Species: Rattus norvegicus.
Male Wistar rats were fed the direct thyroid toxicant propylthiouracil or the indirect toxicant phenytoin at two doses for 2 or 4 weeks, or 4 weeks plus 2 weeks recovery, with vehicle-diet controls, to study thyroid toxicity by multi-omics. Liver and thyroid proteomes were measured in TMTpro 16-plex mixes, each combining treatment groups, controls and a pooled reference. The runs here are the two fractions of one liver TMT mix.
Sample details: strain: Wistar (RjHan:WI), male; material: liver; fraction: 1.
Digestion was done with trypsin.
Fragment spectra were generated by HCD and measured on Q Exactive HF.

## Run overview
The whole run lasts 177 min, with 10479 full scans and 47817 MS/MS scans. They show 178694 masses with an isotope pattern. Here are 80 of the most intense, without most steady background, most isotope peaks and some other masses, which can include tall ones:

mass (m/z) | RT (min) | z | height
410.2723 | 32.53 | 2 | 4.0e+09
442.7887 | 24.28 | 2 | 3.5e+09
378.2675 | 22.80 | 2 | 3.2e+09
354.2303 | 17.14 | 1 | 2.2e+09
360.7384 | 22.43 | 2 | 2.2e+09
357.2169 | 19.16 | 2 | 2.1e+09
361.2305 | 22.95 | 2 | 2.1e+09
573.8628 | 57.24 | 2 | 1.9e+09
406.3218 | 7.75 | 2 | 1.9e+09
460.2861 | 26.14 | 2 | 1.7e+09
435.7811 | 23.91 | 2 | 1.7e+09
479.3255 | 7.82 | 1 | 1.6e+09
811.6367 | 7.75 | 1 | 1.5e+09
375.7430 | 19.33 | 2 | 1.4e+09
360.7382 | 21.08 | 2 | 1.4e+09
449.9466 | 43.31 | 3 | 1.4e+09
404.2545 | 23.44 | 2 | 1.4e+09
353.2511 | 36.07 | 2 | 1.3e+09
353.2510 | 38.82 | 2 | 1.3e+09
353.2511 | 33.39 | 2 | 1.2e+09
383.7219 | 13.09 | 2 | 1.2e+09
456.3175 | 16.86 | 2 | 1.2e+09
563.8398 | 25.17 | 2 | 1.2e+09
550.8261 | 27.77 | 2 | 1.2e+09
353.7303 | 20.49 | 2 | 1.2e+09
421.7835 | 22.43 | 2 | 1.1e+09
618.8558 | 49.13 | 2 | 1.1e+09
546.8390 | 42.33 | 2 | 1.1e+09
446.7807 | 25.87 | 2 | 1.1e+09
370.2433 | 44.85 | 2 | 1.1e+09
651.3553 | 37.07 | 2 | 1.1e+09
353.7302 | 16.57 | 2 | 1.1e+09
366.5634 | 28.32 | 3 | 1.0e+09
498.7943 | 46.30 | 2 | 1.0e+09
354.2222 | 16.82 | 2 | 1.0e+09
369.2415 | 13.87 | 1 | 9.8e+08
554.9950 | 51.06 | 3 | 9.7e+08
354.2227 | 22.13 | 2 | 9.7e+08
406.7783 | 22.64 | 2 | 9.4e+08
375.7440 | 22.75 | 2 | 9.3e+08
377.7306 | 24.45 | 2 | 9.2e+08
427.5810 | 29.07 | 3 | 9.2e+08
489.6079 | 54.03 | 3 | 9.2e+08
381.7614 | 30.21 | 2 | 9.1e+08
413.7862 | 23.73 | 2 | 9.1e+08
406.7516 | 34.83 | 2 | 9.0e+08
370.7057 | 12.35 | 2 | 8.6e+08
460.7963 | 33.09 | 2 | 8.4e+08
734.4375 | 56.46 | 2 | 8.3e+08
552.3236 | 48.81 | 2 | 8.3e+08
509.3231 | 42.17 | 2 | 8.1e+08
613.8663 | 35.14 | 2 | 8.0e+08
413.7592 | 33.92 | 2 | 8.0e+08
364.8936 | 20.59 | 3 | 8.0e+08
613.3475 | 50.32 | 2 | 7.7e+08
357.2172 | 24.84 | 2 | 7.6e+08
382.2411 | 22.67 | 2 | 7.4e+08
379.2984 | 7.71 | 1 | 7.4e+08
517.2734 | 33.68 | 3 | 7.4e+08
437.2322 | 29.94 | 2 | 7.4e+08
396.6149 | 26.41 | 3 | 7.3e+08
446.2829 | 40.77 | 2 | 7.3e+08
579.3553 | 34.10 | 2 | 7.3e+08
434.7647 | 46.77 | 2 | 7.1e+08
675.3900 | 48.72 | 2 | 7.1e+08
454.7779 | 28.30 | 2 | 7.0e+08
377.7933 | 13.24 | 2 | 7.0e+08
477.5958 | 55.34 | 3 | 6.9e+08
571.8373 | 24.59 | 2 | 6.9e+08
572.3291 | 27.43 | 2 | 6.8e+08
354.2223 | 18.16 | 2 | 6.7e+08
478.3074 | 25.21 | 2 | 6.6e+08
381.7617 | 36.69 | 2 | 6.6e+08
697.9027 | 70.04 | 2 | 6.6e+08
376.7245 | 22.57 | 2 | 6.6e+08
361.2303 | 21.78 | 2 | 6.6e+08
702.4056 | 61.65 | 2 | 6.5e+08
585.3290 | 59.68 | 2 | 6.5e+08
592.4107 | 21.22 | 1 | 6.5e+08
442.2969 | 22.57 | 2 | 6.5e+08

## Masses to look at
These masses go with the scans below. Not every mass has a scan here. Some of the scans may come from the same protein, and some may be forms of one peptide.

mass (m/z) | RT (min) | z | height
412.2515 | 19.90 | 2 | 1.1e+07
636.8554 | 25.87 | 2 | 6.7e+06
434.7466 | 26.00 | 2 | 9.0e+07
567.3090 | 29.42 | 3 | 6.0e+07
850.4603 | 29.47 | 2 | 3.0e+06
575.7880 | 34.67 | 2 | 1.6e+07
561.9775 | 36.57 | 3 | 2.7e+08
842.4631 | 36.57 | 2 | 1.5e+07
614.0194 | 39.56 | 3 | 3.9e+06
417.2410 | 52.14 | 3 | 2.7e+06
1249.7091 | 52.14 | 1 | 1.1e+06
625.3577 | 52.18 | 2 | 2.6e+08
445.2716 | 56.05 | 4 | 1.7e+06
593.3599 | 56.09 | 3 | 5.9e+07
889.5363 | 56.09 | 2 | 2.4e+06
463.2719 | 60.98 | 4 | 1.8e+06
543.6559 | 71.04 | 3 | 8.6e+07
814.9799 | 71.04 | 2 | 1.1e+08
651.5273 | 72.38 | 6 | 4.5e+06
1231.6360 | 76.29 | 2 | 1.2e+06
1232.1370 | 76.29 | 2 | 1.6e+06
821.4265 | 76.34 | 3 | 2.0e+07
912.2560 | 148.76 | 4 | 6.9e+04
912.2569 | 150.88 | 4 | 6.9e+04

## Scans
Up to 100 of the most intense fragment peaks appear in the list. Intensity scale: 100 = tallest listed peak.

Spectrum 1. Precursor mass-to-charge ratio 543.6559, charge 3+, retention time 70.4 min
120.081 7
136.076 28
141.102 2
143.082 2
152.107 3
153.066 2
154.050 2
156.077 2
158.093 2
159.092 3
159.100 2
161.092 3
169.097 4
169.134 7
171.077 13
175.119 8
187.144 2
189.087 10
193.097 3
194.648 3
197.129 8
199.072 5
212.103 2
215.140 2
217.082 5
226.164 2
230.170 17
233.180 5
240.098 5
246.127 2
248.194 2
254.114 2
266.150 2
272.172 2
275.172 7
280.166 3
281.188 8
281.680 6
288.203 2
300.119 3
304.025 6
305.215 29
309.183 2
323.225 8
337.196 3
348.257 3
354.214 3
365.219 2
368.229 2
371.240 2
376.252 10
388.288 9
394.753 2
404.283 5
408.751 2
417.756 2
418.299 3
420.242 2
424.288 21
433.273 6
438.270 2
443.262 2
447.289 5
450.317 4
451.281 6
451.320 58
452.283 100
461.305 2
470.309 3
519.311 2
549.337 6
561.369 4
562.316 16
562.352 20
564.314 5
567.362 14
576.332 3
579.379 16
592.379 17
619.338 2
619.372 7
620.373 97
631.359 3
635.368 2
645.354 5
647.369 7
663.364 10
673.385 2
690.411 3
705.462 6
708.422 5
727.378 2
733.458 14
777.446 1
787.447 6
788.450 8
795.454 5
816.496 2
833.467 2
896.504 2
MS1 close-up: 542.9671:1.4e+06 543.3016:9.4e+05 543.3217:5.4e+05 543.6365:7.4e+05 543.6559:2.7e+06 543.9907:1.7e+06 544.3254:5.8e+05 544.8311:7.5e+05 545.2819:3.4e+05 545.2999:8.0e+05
Proposed sequence: (+304.21)-FPALTSEQK(+304.21) (prob. 99%)
Protein: Fructose-bisphosphate aldolase B (Aldob, P00884)
Peak assignments: imm(F) (120.081), PA-CO internal (141.102), TS-CO internal (161.092), PA internal (169.097), TS-H2O internal (171.077), LT-CO internal (187.144), TS internal (189.087), LT-H2O internal (197.129), SE-H2O internal (199.072), LT internal (215.140), SE internal (217.082), y1++ (226.164), y2-NH3++ (281.680), intact tag (305.215), a1 (424.288), y1 (451.320), b1 (452.283), b2 (549.337), y2-H2O (561.369), y2-NH3 (562.352), y2 (579.379), a3 (592.379), b3 (620.373), y3-H2O (690.411), a4 (705.462), y3 (708.422), b4 (733.458), y4-H2O (777.446), y4 (795.454), b5-H2O (816.496), y5 (896.504)
Likely also present: (+304.21)-AADTIGYPVM(+15.99)IR, 3+, precursor 542.97. Ions: y1 (175.119), y2 (288.203), b2 (447.289), b3 (562.316), y5 (631.359), b4 (663.364), b6 (833.467)

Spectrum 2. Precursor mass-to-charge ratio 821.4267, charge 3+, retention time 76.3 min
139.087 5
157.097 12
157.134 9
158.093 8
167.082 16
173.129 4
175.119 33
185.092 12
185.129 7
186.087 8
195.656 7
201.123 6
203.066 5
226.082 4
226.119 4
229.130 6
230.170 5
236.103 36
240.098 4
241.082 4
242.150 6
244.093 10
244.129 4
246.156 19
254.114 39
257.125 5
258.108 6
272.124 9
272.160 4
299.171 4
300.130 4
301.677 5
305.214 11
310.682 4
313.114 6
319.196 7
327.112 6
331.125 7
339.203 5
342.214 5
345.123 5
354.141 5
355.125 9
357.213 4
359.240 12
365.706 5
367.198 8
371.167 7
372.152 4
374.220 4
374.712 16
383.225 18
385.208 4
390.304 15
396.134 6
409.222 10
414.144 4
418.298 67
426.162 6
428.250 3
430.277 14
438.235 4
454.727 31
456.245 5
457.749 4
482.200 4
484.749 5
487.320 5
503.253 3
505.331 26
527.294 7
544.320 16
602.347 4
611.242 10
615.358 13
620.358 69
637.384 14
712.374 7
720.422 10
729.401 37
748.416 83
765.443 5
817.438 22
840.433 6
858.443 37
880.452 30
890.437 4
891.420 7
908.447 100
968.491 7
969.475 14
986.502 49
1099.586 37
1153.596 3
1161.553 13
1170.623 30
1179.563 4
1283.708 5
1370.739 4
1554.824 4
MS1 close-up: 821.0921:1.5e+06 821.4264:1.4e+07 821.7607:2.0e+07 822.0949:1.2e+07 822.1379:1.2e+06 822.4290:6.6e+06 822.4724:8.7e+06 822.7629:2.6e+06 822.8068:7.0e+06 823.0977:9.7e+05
Proposed sequence: (+304.21)-ISDQC(+57.02)PSSLAIQENANALAR (prob. 99%)
Protein: Fructose-bisphosphate aldolase B (Aldob, P00884)
Peak assignments: PS-CO internal (157.097), LA-CO internal (157.134), y1-NH3 (158.093), PS-H2O internal (167.082), SL-CO internal (173.129), y1 (175.119), PS internal (185.092), LA internal (185.129), NA internal (186.087), SL internal (201.123), SD internal (203.066), y2-NH3 (229.130), QE-H2O internal (240.098), IQ internal (242.150), DQ internal (244.093), y2 (246.156), PSS-H2O internal (254.114), ANA internal (257.125), QE internal (258.108), PSS internal (272.124), SLA internal (272.160), NAL internal (299.171), NAN internal (300.130), intact tag (305.214), SDQ-H2O internal (313.114), C(+57.02)PS-H2O internal (327.112), SDQ internal (331.125), y3-NH3 (342.214), C(+57.02)PS internal (345.123), QEN-H2O internal (354.141), y3 (359.240), NANA internal (371.167), QEN internal (372.152), PSSL internal (385.208), a1 (390.304), b1 (418.298), y4 (430.277), PSSLA internal (456.245), y9-H2O++ (484.749), b2-H2O (487.320), b2 (505.331), y5-NH3 (527.294), y5 (544.320), b3-H2O (602.347), y6 (615.358), b3 (620.358), y7-NH3 (712.374), a4 (720.422), y7 (729.401), b4 (748.416), y8-H2O (840.433), y8 (858.443), a5 (880.452), b5-H2O (890.437), b5-NH3 (891.420), b5 (908.447), y9-H2O (968.491), y9-NH3 (969.475), y9 (986.502), y10 (1099.586), y11-NH3 (1153.596), b8-H2O (1161.553), y11 (1170.623), b8 (1179.563), y12 (1283.708), y13 (1370.739), y15 (1554.824)

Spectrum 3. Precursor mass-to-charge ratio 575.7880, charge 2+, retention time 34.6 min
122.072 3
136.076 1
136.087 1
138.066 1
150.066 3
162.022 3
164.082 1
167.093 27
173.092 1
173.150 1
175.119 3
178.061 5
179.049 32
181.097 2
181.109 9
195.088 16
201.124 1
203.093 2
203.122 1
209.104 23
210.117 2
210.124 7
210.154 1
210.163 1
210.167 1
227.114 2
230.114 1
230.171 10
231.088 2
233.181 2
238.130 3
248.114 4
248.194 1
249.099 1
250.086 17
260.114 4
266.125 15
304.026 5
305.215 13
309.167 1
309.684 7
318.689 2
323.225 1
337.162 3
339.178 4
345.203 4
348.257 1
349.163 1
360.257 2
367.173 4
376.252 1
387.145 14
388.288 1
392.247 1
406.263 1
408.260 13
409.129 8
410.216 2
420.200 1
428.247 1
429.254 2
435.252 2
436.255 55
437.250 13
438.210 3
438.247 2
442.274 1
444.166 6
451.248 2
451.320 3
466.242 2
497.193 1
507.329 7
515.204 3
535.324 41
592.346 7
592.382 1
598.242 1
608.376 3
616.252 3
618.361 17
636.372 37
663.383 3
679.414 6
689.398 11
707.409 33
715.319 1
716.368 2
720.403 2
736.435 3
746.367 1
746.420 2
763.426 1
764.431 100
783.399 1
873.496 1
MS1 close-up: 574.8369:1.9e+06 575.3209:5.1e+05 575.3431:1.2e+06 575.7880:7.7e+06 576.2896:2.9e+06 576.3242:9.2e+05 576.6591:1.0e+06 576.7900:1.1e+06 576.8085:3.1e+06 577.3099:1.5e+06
Proposed sequence: (+304.21)-MVTAGHAC(+57.02) (prob. 99%)
Protein: a variant or close relative of Fructose-bisphosphate aldolase B (Aldob, P00884)
Peak assignments: GH-CO internal (167.093), TA internal (173.092), y1 (179.049), HA-CO internal (181.109), GH internal (195.088), VT internal (201.124), HA internal (209.104), TAG internal (230.114), y2 (250.086), AGH internal (266.125), intact tag (305.215), AGHA internal (337.162), y7-H2O++ (349.163), TAGH internal (367.173), y3 (387.145), a1 (408.260), b1 (436.255), y4 (444.166), b6++ (451.248), a2 (507.329), y5 (515.204), b2 (535.324), y6-H2O (598.242), a3 (608.376), y6 (616.252), b3-H2O (618.361), b3 (636.372), a4 (679.414), b4-H2O (689.398), b4 (707.409), y7 (715.319), a5 (736.435), b5-H2O (746.420), b5 (764.431)

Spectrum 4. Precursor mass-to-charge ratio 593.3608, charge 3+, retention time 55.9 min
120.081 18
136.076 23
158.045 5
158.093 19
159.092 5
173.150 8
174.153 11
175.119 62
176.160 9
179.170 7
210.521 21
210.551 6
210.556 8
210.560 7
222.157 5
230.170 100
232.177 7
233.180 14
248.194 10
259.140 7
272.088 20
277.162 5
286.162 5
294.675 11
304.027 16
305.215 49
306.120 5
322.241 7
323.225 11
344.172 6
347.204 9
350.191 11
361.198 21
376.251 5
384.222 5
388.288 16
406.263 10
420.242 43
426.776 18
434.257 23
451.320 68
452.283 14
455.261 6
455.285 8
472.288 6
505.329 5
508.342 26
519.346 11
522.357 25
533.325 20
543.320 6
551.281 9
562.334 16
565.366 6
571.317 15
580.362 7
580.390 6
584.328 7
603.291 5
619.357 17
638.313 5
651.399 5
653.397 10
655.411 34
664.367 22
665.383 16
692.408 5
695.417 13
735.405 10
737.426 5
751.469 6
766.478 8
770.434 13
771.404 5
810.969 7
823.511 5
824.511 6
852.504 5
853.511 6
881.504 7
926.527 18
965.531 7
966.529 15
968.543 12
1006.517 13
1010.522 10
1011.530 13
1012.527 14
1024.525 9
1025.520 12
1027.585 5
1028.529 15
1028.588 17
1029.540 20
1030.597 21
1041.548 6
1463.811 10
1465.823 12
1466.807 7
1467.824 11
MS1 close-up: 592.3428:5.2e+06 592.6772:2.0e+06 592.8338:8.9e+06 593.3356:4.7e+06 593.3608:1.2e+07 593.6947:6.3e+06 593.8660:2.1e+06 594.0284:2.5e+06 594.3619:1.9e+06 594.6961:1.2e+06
Proposed sequence: (+304.21)-K(+304.21)DGVDFGK(+304.21) (prob. 99%)
Protein: Fructose-bisphosphate aldolase B (Aldob, P00884)
Peak assignments: imm(F) (120.081), intact tag (305.215), b2++ (426.776), y1 (451.320), b3++ (455.285), y2 (508.342), b5++ (562.334), y3 (655.411), y4 (770.434), y6 (926.527), y7-NH3 (1024.525), y7-NH3 isotope (1025.520), y7 (1041.548)

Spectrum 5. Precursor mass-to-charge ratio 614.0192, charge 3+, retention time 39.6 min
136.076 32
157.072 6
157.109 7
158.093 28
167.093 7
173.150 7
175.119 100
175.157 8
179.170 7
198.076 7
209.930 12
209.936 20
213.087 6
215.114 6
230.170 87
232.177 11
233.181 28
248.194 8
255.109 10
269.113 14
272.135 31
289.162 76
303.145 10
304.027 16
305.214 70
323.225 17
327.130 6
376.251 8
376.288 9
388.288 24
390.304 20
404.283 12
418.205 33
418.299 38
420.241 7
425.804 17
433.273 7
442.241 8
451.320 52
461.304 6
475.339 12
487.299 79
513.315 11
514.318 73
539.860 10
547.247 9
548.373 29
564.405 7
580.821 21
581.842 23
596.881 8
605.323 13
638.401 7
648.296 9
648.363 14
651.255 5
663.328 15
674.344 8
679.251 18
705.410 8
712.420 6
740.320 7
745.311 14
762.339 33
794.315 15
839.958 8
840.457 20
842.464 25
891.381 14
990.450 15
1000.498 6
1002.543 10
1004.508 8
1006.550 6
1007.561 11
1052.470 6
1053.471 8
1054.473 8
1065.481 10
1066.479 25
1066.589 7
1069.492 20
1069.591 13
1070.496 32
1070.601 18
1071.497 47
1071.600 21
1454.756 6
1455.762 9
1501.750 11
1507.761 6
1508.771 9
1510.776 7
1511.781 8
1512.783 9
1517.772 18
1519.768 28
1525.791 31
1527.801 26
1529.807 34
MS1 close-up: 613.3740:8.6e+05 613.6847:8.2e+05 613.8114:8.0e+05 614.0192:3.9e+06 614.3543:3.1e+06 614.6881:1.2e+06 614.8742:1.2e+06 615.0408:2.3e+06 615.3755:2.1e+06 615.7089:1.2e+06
Proposed sequence: (+304.21)-IK(+304.21)VENTEENR (prob. 99%)
Protein: Fructose-bisphosphate aldolase B (Aldob, P00884)
Peak assignments: y1-H2O (157.109), y1-NH3 (158.093), y1 (175.119), y2-NH3 (272.135), y2 (289.162), intact tag (305.214), a1 (390.304), y3 (418.205), b1 (418.299), b2++ (425.804), b3++ (475.339), b4++ (539.860), y4 (547.247), b5++ (596.881), b6-H2O++ (638.401), y5 (648.296), y6-NH3 (745.311), y6 (762.339), y7 (891.381), y8 (990.450)

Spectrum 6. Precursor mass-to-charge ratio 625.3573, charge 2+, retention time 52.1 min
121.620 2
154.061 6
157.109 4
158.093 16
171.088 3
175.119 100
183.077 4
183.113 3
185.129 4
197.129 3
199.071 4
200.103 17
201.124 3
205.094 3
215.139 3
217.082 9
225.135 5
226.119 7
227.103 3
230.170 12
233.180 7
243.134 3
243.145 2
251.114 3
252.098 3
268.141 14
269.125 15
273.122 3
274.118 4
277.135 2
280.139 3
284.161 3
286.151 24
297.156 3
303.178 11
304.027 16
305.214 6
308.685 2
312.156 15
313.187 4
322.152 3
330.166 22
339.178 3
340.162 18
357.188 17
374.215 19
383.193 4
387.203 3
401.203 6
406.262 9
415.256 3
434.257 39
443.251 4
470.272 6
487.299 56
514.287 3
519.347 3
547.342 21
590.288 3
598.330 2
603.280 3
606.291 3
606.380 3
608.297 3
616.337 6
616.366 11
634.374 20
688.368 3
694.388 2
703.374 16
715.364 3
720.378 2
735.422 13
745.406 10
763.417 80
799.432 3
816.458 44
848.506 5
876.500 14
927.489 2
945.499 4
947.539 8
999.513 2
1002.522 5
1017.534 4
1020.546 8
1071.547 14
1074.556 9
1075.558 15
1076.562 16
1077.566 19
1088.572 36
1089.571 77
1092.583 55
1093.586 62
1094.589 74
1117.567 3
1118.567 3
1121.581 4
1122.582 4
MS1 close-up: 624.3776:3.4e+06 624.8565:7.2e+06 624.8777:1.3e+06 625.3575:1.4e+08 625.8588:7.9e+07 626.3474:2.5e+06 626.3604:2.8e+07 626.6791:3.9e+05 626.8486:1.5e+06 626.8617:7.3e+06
Proposed sequence: (+304.21)-ELSEIAQR (prob. 99%)
Protein: Fructose-bisphosphate aldolase B (Aldob, P00884)
Peak assignments: y1-H2O (157.109), y1-NH3 (158.093), y1 (175.119), LS-H2O internal (183.113), IA internal (185.129), SE-H2O internal (199.071), AQ internal (200.103), LS internal (201.124), EI-CO internal (215.139), SE internal (217.082), EI internal (243.134), y2-NH3 (286.151), y2 (303.178), intact tag (305.214), LSE-H2O internal (312.156), IAQ internal (313.187), LSE internal (330.166), y3-NH3 (357.188), y3 (374.215), SEIA internal (401.203), a1 (406.262), b1 (434.257), LSEI internal (443.251), y4-NH3 (470.272), y4 (487.299), a2 (519.347), b2 (547.342), y5-H2O (598.330), a3 (606.380), y5 (616.337), b3-H2O (616.366), b3 (634.374), y6 (703.374), a4 (735.422), b4-H2O (745.406), b4 (763.417), y7-NH3 (799.432), y7 (816.458), a5 (848.506), b5 (876.500), b6 (947.539)

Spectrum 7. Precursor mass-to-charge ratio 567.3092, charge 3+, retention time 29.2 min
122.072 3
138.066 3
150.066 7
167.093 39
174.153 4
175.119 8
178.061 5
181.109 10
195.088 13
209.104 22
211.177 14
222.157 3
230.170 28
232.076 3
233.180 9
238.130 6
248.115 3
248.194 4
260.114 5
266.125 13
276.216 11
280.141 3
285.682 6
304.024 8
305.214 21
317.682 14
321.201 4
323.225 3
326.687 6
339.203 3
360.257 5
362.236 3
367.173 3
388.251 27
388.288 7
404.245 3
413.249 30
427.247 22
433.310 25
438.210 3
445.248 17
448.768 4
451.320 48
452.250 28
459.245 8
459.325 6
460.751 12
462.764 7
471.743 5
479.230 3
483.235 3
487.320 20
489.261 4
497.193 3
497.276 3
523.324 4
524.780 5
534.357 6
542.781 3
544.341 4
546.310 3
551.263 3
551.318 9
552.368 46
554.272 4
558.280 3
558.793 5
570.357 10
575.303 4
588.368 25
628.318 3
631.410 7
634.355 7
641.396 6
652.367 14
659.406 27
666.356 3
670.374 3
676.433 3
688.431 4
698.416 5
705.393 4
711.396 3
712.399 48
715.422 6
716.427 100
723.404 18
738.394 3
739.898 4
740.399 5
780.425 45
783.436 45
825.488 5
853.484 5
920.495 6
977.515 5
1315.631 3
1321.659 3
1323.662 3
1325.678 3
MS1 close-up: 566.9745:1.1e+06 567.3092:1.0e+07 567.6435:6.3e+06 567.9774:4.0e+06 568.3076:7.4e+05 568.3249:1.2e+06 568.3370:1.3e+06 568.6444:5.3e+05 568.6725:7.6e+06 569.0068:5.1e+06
Proposed sequence: (+304.21)-M(+15.99)VTAGHAC(+57.02)TK(+304.21) (prob. 99%)
Protein: a variant or close relative of Fructose-bisphosphate aldolase B (Aldob, P00884)
Peak assignments: AGH internal (266.125), intact tag (305.214), TAGH internal (367.173), y1-H2O (433.310), y1 (451.320), b1 (452.250), b6++ (459.245), y5++ (460.751), b2-CH4SO (487.320), y6++ (489.261), a2 (523.324), y7++ (524.780), y2-H2O (534.357), b2 (551.318), y2 (552.368), y8++ (575.303), b3-CH4SO (588.368), b3-H2O (634.355), b3 (652.367), b4-CH4SO (659.406), b4-H2O (705.393), y3 (712.399), b5-CH4SO (716.427), b4 (723.404), b5 (780.425), y4 (783.436), b6-CH4SO (853.484), y5 (920.495), y6 (977.515)

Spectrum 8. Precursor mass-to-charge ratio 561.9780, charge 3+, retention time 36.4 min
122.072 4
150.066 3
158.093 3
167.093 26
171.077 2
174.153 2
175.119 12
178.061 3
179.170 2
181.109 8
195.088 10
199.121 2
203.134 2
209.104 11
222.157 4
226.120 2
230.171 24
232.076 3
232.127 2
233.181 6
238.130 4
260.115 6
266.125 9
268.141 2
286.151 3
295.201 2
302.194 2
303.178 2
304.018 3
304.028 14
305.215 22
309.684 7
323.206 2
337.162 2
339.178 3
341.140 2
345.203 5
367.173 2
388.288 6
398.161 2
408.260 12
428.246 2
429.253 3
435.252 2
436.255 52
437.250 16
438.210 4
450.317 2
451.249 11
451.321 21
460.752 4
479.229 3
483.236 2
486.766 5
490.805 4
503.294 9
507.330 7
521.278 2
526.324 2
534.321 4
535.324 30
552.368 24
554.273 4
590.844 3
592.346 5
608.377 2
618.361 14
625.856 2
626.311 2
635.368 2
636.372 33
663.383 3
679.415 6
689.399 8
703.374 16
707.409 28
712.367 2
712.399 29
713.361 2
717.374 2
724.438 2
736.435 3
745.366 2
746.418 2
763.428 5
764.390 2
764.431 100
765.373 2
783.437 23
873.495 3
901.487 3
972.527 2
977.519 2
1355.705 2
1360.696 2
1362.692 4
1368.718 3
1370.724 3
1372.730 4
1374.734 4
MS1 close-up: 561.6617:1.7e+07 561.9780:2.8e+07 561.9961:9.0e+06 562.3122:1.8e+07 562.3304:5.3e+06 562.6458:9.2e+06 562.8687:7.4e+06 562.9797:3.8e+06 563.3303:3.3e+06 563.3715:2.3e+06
Relative to scan 7, this peptide measures about 15.99 Da lighter. Recurring here: scan 7's y1, y2, y3, y4, y5++ and y6. Moved by the same mass: that scan's b1 to 436.255, b2 to 535.324, b3 to 636.372, b4 to 707.409, b5 to 764.431.
Proposed sequence: (+304.21)-MVTAGHAC(+57.02)TK(+304.21) (prob. 99%)
Protein: a variant or close relative of Fructose-bisphosphate aldolase B (Aldob, P00884)
Peak assignments: GH-CO internal (167.093), HA-CO internal (181.109), GH internal (195.088), HA internal (209.104), AC(+57.02) internal (232.076), AGH internal (266.125), intact tag (305.215), AGHA internal (337.162), TAGH internal (367.173), a1 (408.260), b1 (436.255), b6++ (451.249), y1 (451.321), y5++ (460.752), b7++ (486.766), a2 (507.330), b2 (535.324), y2 (552.368), a3 (608.377), b3-H2O (618.361), b3 (636.372), a4 (679.415), b4-H2O (689.399), b4 (707.409), y3 (712.399), a5 (736.435), b5-H2O (746.418), b5 (764.431), y4 (783.437), a6 (873.495), b6 (901.487), b7 (972.527), y6 (977.519)

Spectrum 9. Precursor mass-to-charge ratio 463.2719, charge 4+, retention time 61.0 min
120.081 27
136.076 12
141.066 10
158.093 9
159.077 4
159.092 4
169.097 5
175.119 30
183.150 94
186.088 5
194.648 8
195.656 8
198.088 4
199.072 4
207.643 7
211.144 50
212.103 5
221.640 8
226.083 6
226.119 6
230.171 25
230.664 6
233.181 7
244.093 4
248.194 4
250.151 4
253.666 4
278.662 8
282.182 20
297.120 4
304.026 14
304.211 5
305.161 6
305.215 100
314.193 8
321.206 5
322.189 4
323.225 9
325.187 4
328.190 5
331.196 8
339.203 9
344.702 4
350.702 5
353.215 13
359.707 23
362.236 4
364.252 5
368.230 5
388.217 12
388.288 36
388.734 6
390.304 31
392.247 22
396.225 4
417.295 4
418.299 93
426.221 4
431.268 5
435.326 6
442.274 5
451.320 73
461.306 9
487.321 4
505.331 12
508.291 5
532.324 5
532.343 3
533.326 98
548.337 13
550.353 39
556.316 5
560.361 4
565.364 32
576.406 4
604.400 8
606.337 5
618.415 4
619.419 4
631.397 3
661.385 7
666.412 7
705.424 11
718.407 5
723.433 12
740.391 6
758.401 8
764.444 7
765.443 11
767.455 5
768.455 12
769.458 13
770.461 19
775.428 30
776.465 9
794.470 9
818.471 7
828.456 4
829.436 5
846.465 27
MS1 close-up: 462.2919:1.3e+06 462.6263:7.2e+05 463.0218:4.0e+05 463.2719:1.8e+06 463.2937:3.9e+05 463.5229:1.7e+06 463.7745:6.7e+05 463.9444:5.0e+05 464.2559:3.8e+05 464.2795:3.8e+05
Proposed sequence: (+304.21)-LDQGGAPLAGTNK(+304.21) (prob. 99%)
Protein: Fructose-bisphosphate aldolase B (Aldob, P00884)
Peak assignments: GGA internal (186.088), GAP internal (226.119), APL internal (282.182), intact tag (305.215), GAPL internal (339.203), y4-H2O++ (353.215), y5-H2O++ (388.734), a1 (390.304), b1 (418.299), y1 (451.320), a2 (505.331), b2 (533.326), y2-NH3 (548.337), y2 (565.364), b3 (661.385), y3 (666.412), y4-H2O (705.424), b4 (718.407), y4 (723.433), b5-NH3 (758.401), b5 (775.428), y5-H2O (776.465), y5 (794.470), a6 (818.471), b6-H2O (828.456), b6-NH3 (829.436), b6 (846.465)

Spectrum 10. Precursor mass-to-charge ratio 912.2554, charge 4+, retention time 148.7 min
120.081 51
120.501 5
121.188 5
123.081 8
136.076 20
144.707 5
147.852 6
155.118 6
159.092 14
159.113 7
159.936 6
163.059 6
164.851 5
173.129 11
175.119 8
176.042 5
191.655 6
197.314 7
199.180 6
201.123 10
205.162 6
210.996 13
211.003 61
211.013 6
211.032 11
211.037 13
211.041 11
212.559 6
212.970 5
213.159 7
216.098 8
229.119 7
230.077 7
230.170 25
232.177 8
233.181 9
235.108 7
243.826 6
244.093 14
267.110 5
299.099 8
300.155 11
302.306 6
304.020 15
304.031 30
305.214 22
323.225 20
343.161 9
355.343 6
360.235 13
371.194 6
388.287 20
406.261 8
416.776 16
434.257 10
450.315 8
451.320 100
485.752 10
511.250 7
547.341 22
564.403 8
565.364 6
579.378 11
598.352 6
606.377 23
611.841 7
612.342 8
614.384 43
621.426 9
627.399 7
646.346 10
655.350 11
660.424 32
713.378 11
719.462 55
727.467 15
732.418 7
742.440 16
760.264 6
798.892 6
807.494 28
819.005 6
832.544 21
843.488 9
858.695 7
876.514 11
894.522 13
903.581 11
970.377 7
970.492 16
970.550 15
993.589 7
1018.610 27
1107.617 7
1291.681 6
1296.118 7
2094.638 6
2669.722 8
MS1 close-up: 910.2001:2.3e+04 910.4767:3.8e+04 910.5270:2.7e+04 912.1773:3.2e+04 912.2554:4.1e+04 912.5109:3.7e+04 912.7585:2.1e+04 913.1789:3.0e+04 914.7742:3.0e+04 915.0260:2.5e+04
Proposed sequence: (+304.21)-ELLFSVDNSISQSIGGVILFHETLYQK(+304.21) (prob. 90%)
Protein: Fructose-bisphosphate aldolase B (Aldob, P00884)
Peak assignments: imm(F) (120.081), imm(Y) (136.076), intact tag (305.214), a1 (406.261), b1 (434.257), y1 (451.320), b2 (547.341), y2 (579.378), y7++ (611.841), y7++ isotope (612.342), b3 (660.424), y3 (742.440), b4 (807.494), b5 (894.522), b6 (993.589), b9-H2O (1291.681)

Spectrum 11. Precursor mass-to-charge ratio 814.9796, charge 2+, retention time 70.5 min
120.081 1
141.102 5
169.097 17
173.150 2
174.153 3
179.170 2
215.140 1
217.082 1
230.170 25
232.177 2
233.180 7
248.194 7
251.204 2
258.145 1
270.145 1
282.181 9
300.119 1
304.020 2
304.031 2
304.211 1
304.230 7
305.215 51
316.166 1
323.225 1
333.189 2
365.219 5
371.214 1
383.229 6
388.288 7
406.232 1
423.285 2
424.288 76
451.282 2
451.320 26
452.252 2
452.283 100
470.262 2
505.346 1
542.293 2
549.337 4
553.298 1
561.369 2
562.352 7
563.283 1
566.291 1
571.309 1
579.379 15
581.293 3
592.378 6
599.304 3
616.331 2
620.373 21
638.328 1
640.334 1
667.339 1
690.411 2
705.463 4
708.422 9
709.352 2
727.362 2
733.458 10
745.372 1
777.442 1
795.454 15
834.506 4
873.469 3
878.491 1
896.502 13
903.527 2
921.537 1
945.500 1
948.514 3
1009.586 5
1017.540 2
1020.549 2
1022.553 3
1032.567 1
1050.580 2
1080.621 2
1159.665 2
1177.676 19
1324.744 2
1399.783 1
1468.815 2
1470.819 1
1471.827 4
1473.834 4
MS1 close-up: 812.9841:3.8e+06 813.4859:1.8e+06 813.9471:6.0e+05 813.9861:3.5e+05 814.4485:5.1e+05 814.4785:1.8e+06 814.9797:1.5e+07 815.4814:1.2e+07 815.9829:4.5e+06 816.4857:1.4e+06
Same neutral mass as scan 1, at another charge and at about the same time. The peaks in common include scan 1's b2, b3, b4, y1, y2, y3, y4 and y5.
Proposed sequence: (+304.21)-FPALTSEQK(+304.21) (prob. 99%)
Protein: Fructose-bisphosphate aldolase B (Aldob, P00884)
Peak assignments: imm(F) (120.081), PA-CO internal (141.102), PA internal (169.097), LT internal (215.140), SE internal (217.082), PAL internal (282.181), intact tag (305.215), PALT internal (383.229), a1 (424.288), y1 (451.320), b1 (452.283), PALTS internal (470.262), b2 (549.337), y2-H2O (561.369), y2-NH3 (562.352), y2 (579.379), a3 (592.378), PALTSE internal (599.304), b3 (620.373), y3-H2O (690.411), a4 (705.463), y3 (708.422), b4 (733.458), y4-H2O (777.442), y4 (795.454), b5 (834.506), y5-H2O (878.491), y5 (896.502), b6-H2O (903.527), b6 (921.537), y6 (1009.586), b7-H2O (1032.567), b7 (1050.580), y7 (1080.621), y8-H2O (1159.665), y8 (1177.676)

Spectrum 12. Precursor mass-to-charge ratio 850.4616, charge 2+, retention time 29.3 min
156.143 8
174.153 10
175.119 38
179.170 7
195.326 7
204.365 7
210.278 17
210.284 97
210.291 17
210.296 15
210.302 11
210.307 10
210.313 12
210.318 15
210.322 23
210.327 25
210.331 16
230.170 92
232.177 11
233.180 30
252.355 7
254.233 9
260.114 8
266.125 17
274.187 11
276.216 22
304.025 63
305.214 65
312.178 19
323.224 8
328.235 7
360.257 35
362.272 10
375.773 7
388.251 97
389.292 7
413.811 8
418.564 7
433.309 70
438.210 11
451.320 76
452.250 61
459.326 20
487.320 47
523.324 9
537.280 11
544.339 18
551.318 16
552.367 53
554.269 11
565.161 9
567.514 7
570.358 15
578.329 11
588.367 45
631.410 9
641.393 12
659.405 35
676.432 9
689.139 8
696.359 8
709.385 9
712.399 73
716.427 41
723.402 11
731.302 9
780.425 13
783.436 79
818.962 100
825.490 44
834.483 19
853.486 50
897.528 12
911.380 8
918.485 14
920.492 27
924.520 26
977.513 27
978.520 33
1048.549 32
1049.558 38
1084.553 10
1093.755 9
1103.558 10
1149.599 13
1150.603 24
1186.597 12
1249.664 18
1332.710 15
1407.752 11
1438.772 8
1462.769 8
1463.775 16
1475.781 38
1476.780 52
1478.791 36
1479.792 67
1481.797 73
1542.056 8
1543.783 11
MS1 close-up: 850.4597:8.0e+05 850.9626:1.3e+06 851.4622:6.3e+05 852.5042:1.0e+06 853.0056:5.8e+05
The same neutral mass as scan 7, in a different charge state and at about the same time. The peaks in common include scan 7's b4, b5, y1, y2, y3, y4, y5 and y6.
Proposed sequence: (+304.21)-M(+15.99)VTAGHAC(+57.02)TK(+304.21) (prob. 99%)
Protein: a variant or close relative of Fructose-bisphosphate aldolase B (Aldob, P00884)
Peak assignments: intact tag (305.214), y1-H2O (433.309), y1 (451.320), b1 (452.250), b2-CH4SO (487.320), a2 (523.324), b2 (551.318), y2 (552.367), b3-CH4SO (588.367), b4-CH4SO (659.405), y3 (712.399), b5-CH4SO (716.427), b4 (723.402), b5 (780.425), y4 (783.436), b6-CH4SO (853.486), y5 (920.492), b7-CH4SO (924.520), y6 (977.513), y6 isotope (978.520), y7 (1048.549), y7 isotope (1049.558), b8-CH4SO (1084.553), y8 (1149.599)

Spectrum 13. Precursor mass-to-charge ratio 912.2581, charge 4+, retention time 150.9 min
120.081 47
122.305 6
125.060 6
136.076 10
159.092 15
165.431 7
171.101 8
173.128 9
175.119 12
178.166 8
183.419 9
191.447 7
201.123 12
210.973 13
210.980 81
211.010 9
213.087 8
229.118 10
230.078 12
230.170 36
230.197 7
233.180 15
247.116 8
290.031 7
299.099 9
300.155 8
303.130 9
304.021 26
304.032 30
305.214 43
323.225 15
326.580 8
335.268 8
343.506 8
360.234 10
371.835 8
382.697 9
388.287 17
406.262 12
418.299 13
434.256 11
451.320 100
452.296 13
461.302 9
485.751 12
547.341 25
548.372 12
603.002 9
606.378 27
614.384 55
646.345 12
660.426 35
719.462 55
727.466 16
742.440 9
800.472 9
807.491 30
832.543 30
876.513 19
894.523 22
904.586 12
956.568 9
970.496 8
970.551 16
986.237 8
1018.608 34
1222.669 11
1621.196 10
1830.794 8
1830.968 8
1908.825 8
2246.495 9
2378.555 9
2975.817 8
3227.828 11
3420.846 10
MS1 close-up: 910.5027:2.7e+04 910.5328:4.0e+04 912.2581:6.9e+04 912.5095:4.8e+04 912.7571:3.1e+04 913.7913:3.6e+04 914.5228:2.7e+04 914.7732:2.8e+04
Same precursor as scan 10, but 2 min later. The peaks in common include scan 10's b1, b2, b3, b4, b5, y1 and y3.
Proposed sequence: (+304.21)-ELLFSVDNSISQSIGGVILFHETLYQK(+304.21) (prob. 85%); or other (prob. 15%)
Protein: Fructose-bisphosphate aldolase B (Aldob, P00884)
Peak assignments: imm(F) (120.081), imm(Y) (136.076), SQS internal (303.130), intact tag (305.214), a1 (406.262), b1 (434.256), y1 (451.320), b2 (547.341), b3 (660.426), y3 (742.440), b4 (807.491), y12++ (876.513), b5 (894.523), y5 (956.568), b8 (1222.669)

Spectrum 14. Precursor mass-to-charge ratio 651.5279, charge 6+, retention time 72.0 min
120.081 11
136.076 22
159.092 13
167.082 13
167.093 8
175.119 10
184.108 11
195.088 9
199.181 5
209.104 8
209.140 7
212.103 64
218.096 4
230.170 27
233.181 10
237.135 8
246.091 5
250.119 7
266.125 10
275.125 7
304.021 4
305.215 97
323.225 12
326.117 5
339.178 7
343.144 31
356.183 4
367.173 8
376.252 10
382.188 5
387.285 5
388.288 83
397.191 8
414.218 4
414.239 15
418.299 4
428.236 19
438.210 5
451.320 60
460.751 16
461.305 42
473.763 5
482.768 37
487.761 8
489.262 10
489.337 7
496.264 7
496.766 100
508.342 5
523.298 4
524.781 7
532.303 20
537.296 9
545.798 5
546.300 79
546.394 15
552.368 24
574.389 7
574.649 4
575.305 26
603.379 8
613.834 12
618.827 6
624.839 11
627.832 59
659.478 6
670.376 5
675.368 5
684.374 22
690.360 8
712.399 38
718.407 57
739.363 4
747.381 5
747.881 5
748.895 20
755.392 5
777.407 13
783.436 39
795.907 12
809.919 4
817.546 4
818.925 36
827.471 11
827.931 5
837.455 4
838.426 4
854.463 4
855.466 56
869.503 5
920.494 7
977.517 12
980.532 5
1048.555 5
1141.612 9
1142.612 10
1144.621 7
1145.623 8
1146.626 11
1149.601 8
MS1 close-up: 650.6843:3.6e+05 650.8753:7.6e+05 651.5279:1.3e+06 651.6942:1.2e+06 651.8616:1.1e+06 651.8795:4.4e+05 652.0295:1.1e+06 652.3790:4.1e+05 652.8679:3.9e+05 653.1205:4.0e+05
Proposed sequence: (+304.21)-ALNDHHVYLEGTLLK(+304.21)PNMVTAGHAC(+57.02)TK(+304.21) with an M+1 precursor (prob. 99%)
Protein: a variant or close relative of Fructose-bisphosphate aldolase B (Aldob, P00884)
Peak assignments: imm(Y) (136.076), GH-CO internal (167.093), PN-CO internal (184.108), GH internal (195.088), HA internal (209.104), HV-CO internal (209.140), PN internal (212.103), NM-CO internal (218.096), HV internal (237.135), NM internal (246.091), AGH internal (266.125), HH internal (275.125), intact tag (305.215), PNM internal (343.144), TAGH internal (367.173), b1 (376.252), b5++ (428.236), y1 (451.320), y5++ (460.751), b6-H2O++ (487.761), y6++ (489.262), b2 (489.337), b6++ (496.766), y7++ (524.781), b7-H2O++ (537.296), b7++ (546.300), LK(+304.21) internal (546.394), y2 (552.368), y8++ (575.305), b3 (603.379), b8-H2O++ (618.827), y9++ (624.839), b8++ (627.832), LLK(+304.21) internal (659.478), b9-H2O++ (675.368), b9++ (684.374), y10++ (690.360), y3 (712.399), b4 (718.407), y11++ (747.381), y11++ isotope (747.881), b10++ (748.895), b11++ (777.407), y4 (783.436), y12++ (795.907), b12-H2O++ (818.925), a5 (827.471), b12++ (827.931), b5-H2O (837.455), b5 (855.466), y5 (920.494), y6 (977.517), y7 (1048.555), y8 (1149.601)

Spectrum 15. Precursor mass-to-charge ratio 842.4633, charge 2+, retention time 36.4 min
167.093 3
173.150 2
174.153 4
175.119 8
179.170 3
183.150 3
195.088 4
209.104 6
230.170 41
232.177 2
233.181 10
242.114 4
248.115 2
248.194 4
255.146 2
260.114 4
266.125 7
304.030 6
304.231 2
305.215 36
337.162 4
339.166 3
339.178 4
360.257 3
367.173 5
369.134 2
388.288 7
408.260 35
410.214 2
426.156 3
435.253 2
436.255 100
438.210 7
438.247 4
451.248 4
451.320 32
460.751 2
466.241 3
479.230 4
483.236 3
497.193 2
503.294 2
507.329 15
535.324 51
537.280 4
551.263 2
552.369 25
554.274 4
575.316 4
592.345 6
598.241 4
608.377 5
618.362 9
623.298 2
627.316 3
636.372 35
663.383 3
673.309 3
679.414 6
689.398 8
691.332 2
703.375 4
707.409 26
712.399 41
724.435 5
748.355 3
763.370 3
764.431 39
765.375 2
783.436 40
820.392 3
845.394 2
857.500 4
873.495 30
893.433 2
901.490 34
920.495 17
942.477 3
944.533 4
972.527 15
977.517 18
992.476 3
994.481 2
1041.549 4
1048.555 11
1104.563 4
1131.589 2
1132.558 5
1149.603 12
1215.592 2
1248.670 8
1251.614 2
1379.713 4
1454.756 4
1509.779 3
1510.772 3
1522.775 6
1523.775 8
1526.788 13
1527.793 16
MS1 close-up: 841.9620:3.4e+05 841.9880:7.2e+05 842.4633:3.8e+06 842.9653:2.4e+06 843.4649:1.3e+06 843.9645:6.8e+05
Same neutral mass as scan 8, at another charge and at about the same time. The peaks in common include scan 8's b6++, b7, y1, y2, y3, y4, y5++ and y6.
Proposed sequence: (+304.21)-MVTAGHAC(+57.02)TK(+304.21) (prob. 99%)
Protein: a variant or close relative of Fructose-bisphosphate aldolase B (Aldob, P00884)
Peak assignments: GH-CO internal (167.093), GH internal (195.088), HA internal (209.104), AGH internal (266.125), intact tag (305.215), AGHA internal (337.162), TAGH internal (367.173), HAC(+57.02) internal (369.134), a1 (408.260), GHAC(+57.02) internal (426.156), b1 (436.255), b6++ (451.248), y1 (451.320), y5++ (460.751), a2 (507.329), b2 (535.324), y2 (552.369), a3 (608.377), b3-H2O (618.362), b3 (636.372), a4 (679.414), b4-H2O (689.398), b4 (707.409), y3 (712.399), b5 (764.431), y4 (783.436), a6 (873.495), b6 (901.490), y5 (920.495), a7 (944.533), b7 (972.527), y6 (977.517), y7 (1048.555), a8 (1104.563), y8-H2O (1131.589), b8 (1132.558), y8 (1149.603), b9-H2O (1215.592), y9 (1248.670)

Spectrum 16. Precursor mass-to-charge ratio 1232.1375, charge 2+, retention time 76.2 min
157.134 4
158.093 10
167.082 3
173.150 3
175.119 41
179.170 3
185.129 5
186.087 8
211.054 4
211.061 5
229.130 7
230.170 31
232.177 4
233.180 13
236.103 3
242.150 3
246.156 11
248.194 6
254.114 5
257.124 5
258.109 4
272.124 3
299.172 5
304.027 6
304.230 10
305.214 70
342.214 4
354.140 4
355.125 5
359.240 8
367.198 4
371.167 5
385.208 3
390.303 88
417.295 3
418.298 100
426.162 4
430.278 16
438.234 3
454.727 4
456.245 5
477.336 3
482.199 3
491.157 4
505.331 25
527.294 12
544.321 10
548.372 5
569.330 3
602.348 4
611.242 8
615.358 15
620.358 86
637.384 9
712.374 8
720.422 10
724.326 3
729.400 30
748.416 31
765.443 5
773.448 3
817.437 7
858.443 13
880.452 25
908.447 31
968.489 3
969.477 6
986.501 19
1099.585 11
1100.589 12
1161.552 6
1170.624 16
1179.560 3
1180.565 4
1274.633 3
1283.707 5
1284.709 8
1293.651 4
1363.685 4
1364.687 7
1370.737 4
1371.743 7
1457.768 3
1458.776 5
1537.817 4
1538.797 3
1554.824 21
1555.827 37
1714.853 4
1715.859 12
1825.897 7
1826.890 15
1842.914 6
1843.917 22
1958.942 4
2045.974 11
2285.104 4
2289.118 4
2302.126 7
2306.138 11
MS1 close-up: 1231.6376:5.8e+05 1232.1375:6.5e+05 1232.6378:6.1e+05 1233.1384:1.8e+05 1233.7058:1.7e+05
Proposed sequence: (+304.21)-ISDQC(+57.02)PSSLAIQENANALAR with an M+1 precursor (prob. 99%)
Protein: Fructose-bisphosphate aldolase B (Aldob, P00884)
Peak assignments: LA-CO internal (157.134), y1-NH3 (158.093), y1 (175.119), LA internal (185.129), NA internal (186.087), y2-NH3 (229.130), IQ internal (242.150), y2 (246.156), PSS-H2O internal (254.114), ANA internal (257.124), QE internal (258.109), PSS internal (272.124), NAL internal (299.172), intact tag (305.214), y3-NH3 (342.214), y3 (359.240), NANA internal (371.167), PSSL internal (385.208), a1 (390.303), b1 (418.298), y4 (430.278), PSSLA internal (456.245), a2 (477.336), SDQC(+57.02) internal (491.157), b2 (505.331), y5-NH3 (527.294), y5 (544.321), PSSLAI internal (569.330), b3-H2O (602.348), y6 (615.358), b3 (620.358), y7-NH3 (712.374), a4 (720.422), y7 (729.400), b4 (748.416), y8 (858.443), a5 (880.452), b5 (908.447), y9-H2O (968.489), y9-NH3 (969.477), y9 (986.501), y10 (1099.585), y10 isotope (1100.589), b8-H2O (1161.552), y11 (1170.624), b8 (1179.560), b8 isotope (1180.565), b9-H2O (1274.633), y12 (1283.707), y12 isotope (1284.709), b10 (1363.685), b10 isotope (1364.687), y13 (1370.737), y13 isotope (1371.743), y14 (1457.768), y14 isotope (1458.776), y15 (1554.824), y15 isotope (1555.827), y16 (1714.853), b13-H2O (1715.859), y17-NH3 (1825.897), y17-NH3 isotope (1826.890), y17 (1842.914), y17 isotope (1843.917)

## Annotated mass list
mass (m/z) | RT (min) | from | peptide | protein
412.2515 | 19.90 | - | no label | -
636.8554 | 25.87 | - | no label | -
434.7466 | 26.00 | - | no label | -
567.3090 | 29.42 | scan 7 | (+304.21)-M(+15.99)VTAGHAC(+57.02)TK(+304.21) | a variant or close relative of Aldob
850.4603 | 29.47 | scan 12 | (+304.21)-M(+15.99)VTAGHAC(+57.02)TK(+304.21) | a variant or close relative of Aldob
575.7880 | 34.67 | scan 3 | (+304.21)-MVTAGHAC(+57.02) | a variant or close relative of Aldob
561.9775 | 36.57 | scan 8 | (+304.21)-MVTAGHAC(+57.02)TK(+304.21) | a variant or close relative of Aldob
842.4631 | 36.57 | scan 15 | (+304.21)-MVTAGHAC(+57.02)TK(+304.21) | a variant or close relative of Aldob
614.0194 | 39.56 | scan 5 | (+304.21)-IK(+304.21)VENTEENR | Aldob
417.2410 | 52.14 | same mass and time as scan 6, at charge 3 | (+304.21)-ELSEIAQR | Aldob
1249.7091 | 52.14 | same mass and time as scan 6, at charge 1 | (+304.21)-ELSEIAQR | Aldob
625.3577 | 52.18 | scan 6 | (+304.21)-ELSEIAQR | Aldob
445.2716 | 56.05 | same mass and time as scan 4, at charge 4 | (+304.21)-K(+304.21)DGVDFGK(+304.21) | Aldob
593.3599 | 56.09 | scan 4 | (+304.21)-K(+304.21)DGVDFGK(+304.21) | Aldob
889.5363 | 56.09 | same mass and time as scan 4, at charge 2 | (+304.21)-K(+304.21)DGVDFGK(+304.21) | Aldob
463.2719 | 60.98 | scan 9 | (+304.21)-LDQGGAPLAGTNK(+304.21) | Aldob
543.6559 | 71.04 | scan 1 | (+304.21)-FPALTSEQK(+304.21) | Aldob
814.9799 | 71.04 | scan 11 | (+304.21)-FPALTSEQK(+304.21) | Aldob
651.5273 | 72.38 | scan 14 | (+304.21)-ALNDHHVYLEGTLLK(+304.21)PNMVTAGHAC(+57.02)TK(+304.21) with an M+1 precursor | a variant or close relative of Aldob
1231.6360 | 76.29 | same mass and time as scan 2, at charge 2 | (+304.21)-ISDQC(+57.02)PSSLAIQENANALAR | Aldob
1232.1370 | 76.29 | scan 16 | (+304.21)-ISDQC(+57.02)PSSLAIQENANALAR with an M+1 precursor | Aldob
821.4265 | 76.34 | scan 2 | (+304.21)-ISDQC(+57.02)PSSLAIQENANALAR | Aldob
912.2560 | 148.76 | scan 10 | (+304.21)-ELLFSVDNSISQSIGGVILFHETLYQK(+304.21) | Aldob
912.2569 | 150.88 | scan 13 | (+304.21)-ELLFSVDNSISQSIGGVILFHETLYQK(+304.21) | Aldob

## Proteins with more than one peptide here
- Scans 1, 2, 3, 4, 5, 6, 7, 8, 9, 10, 11, 12, 13, 14, 15 and 16: 10 peptides of Fructose-bisphosphate aldolase B (Aldob, P00884) or of its close relatives.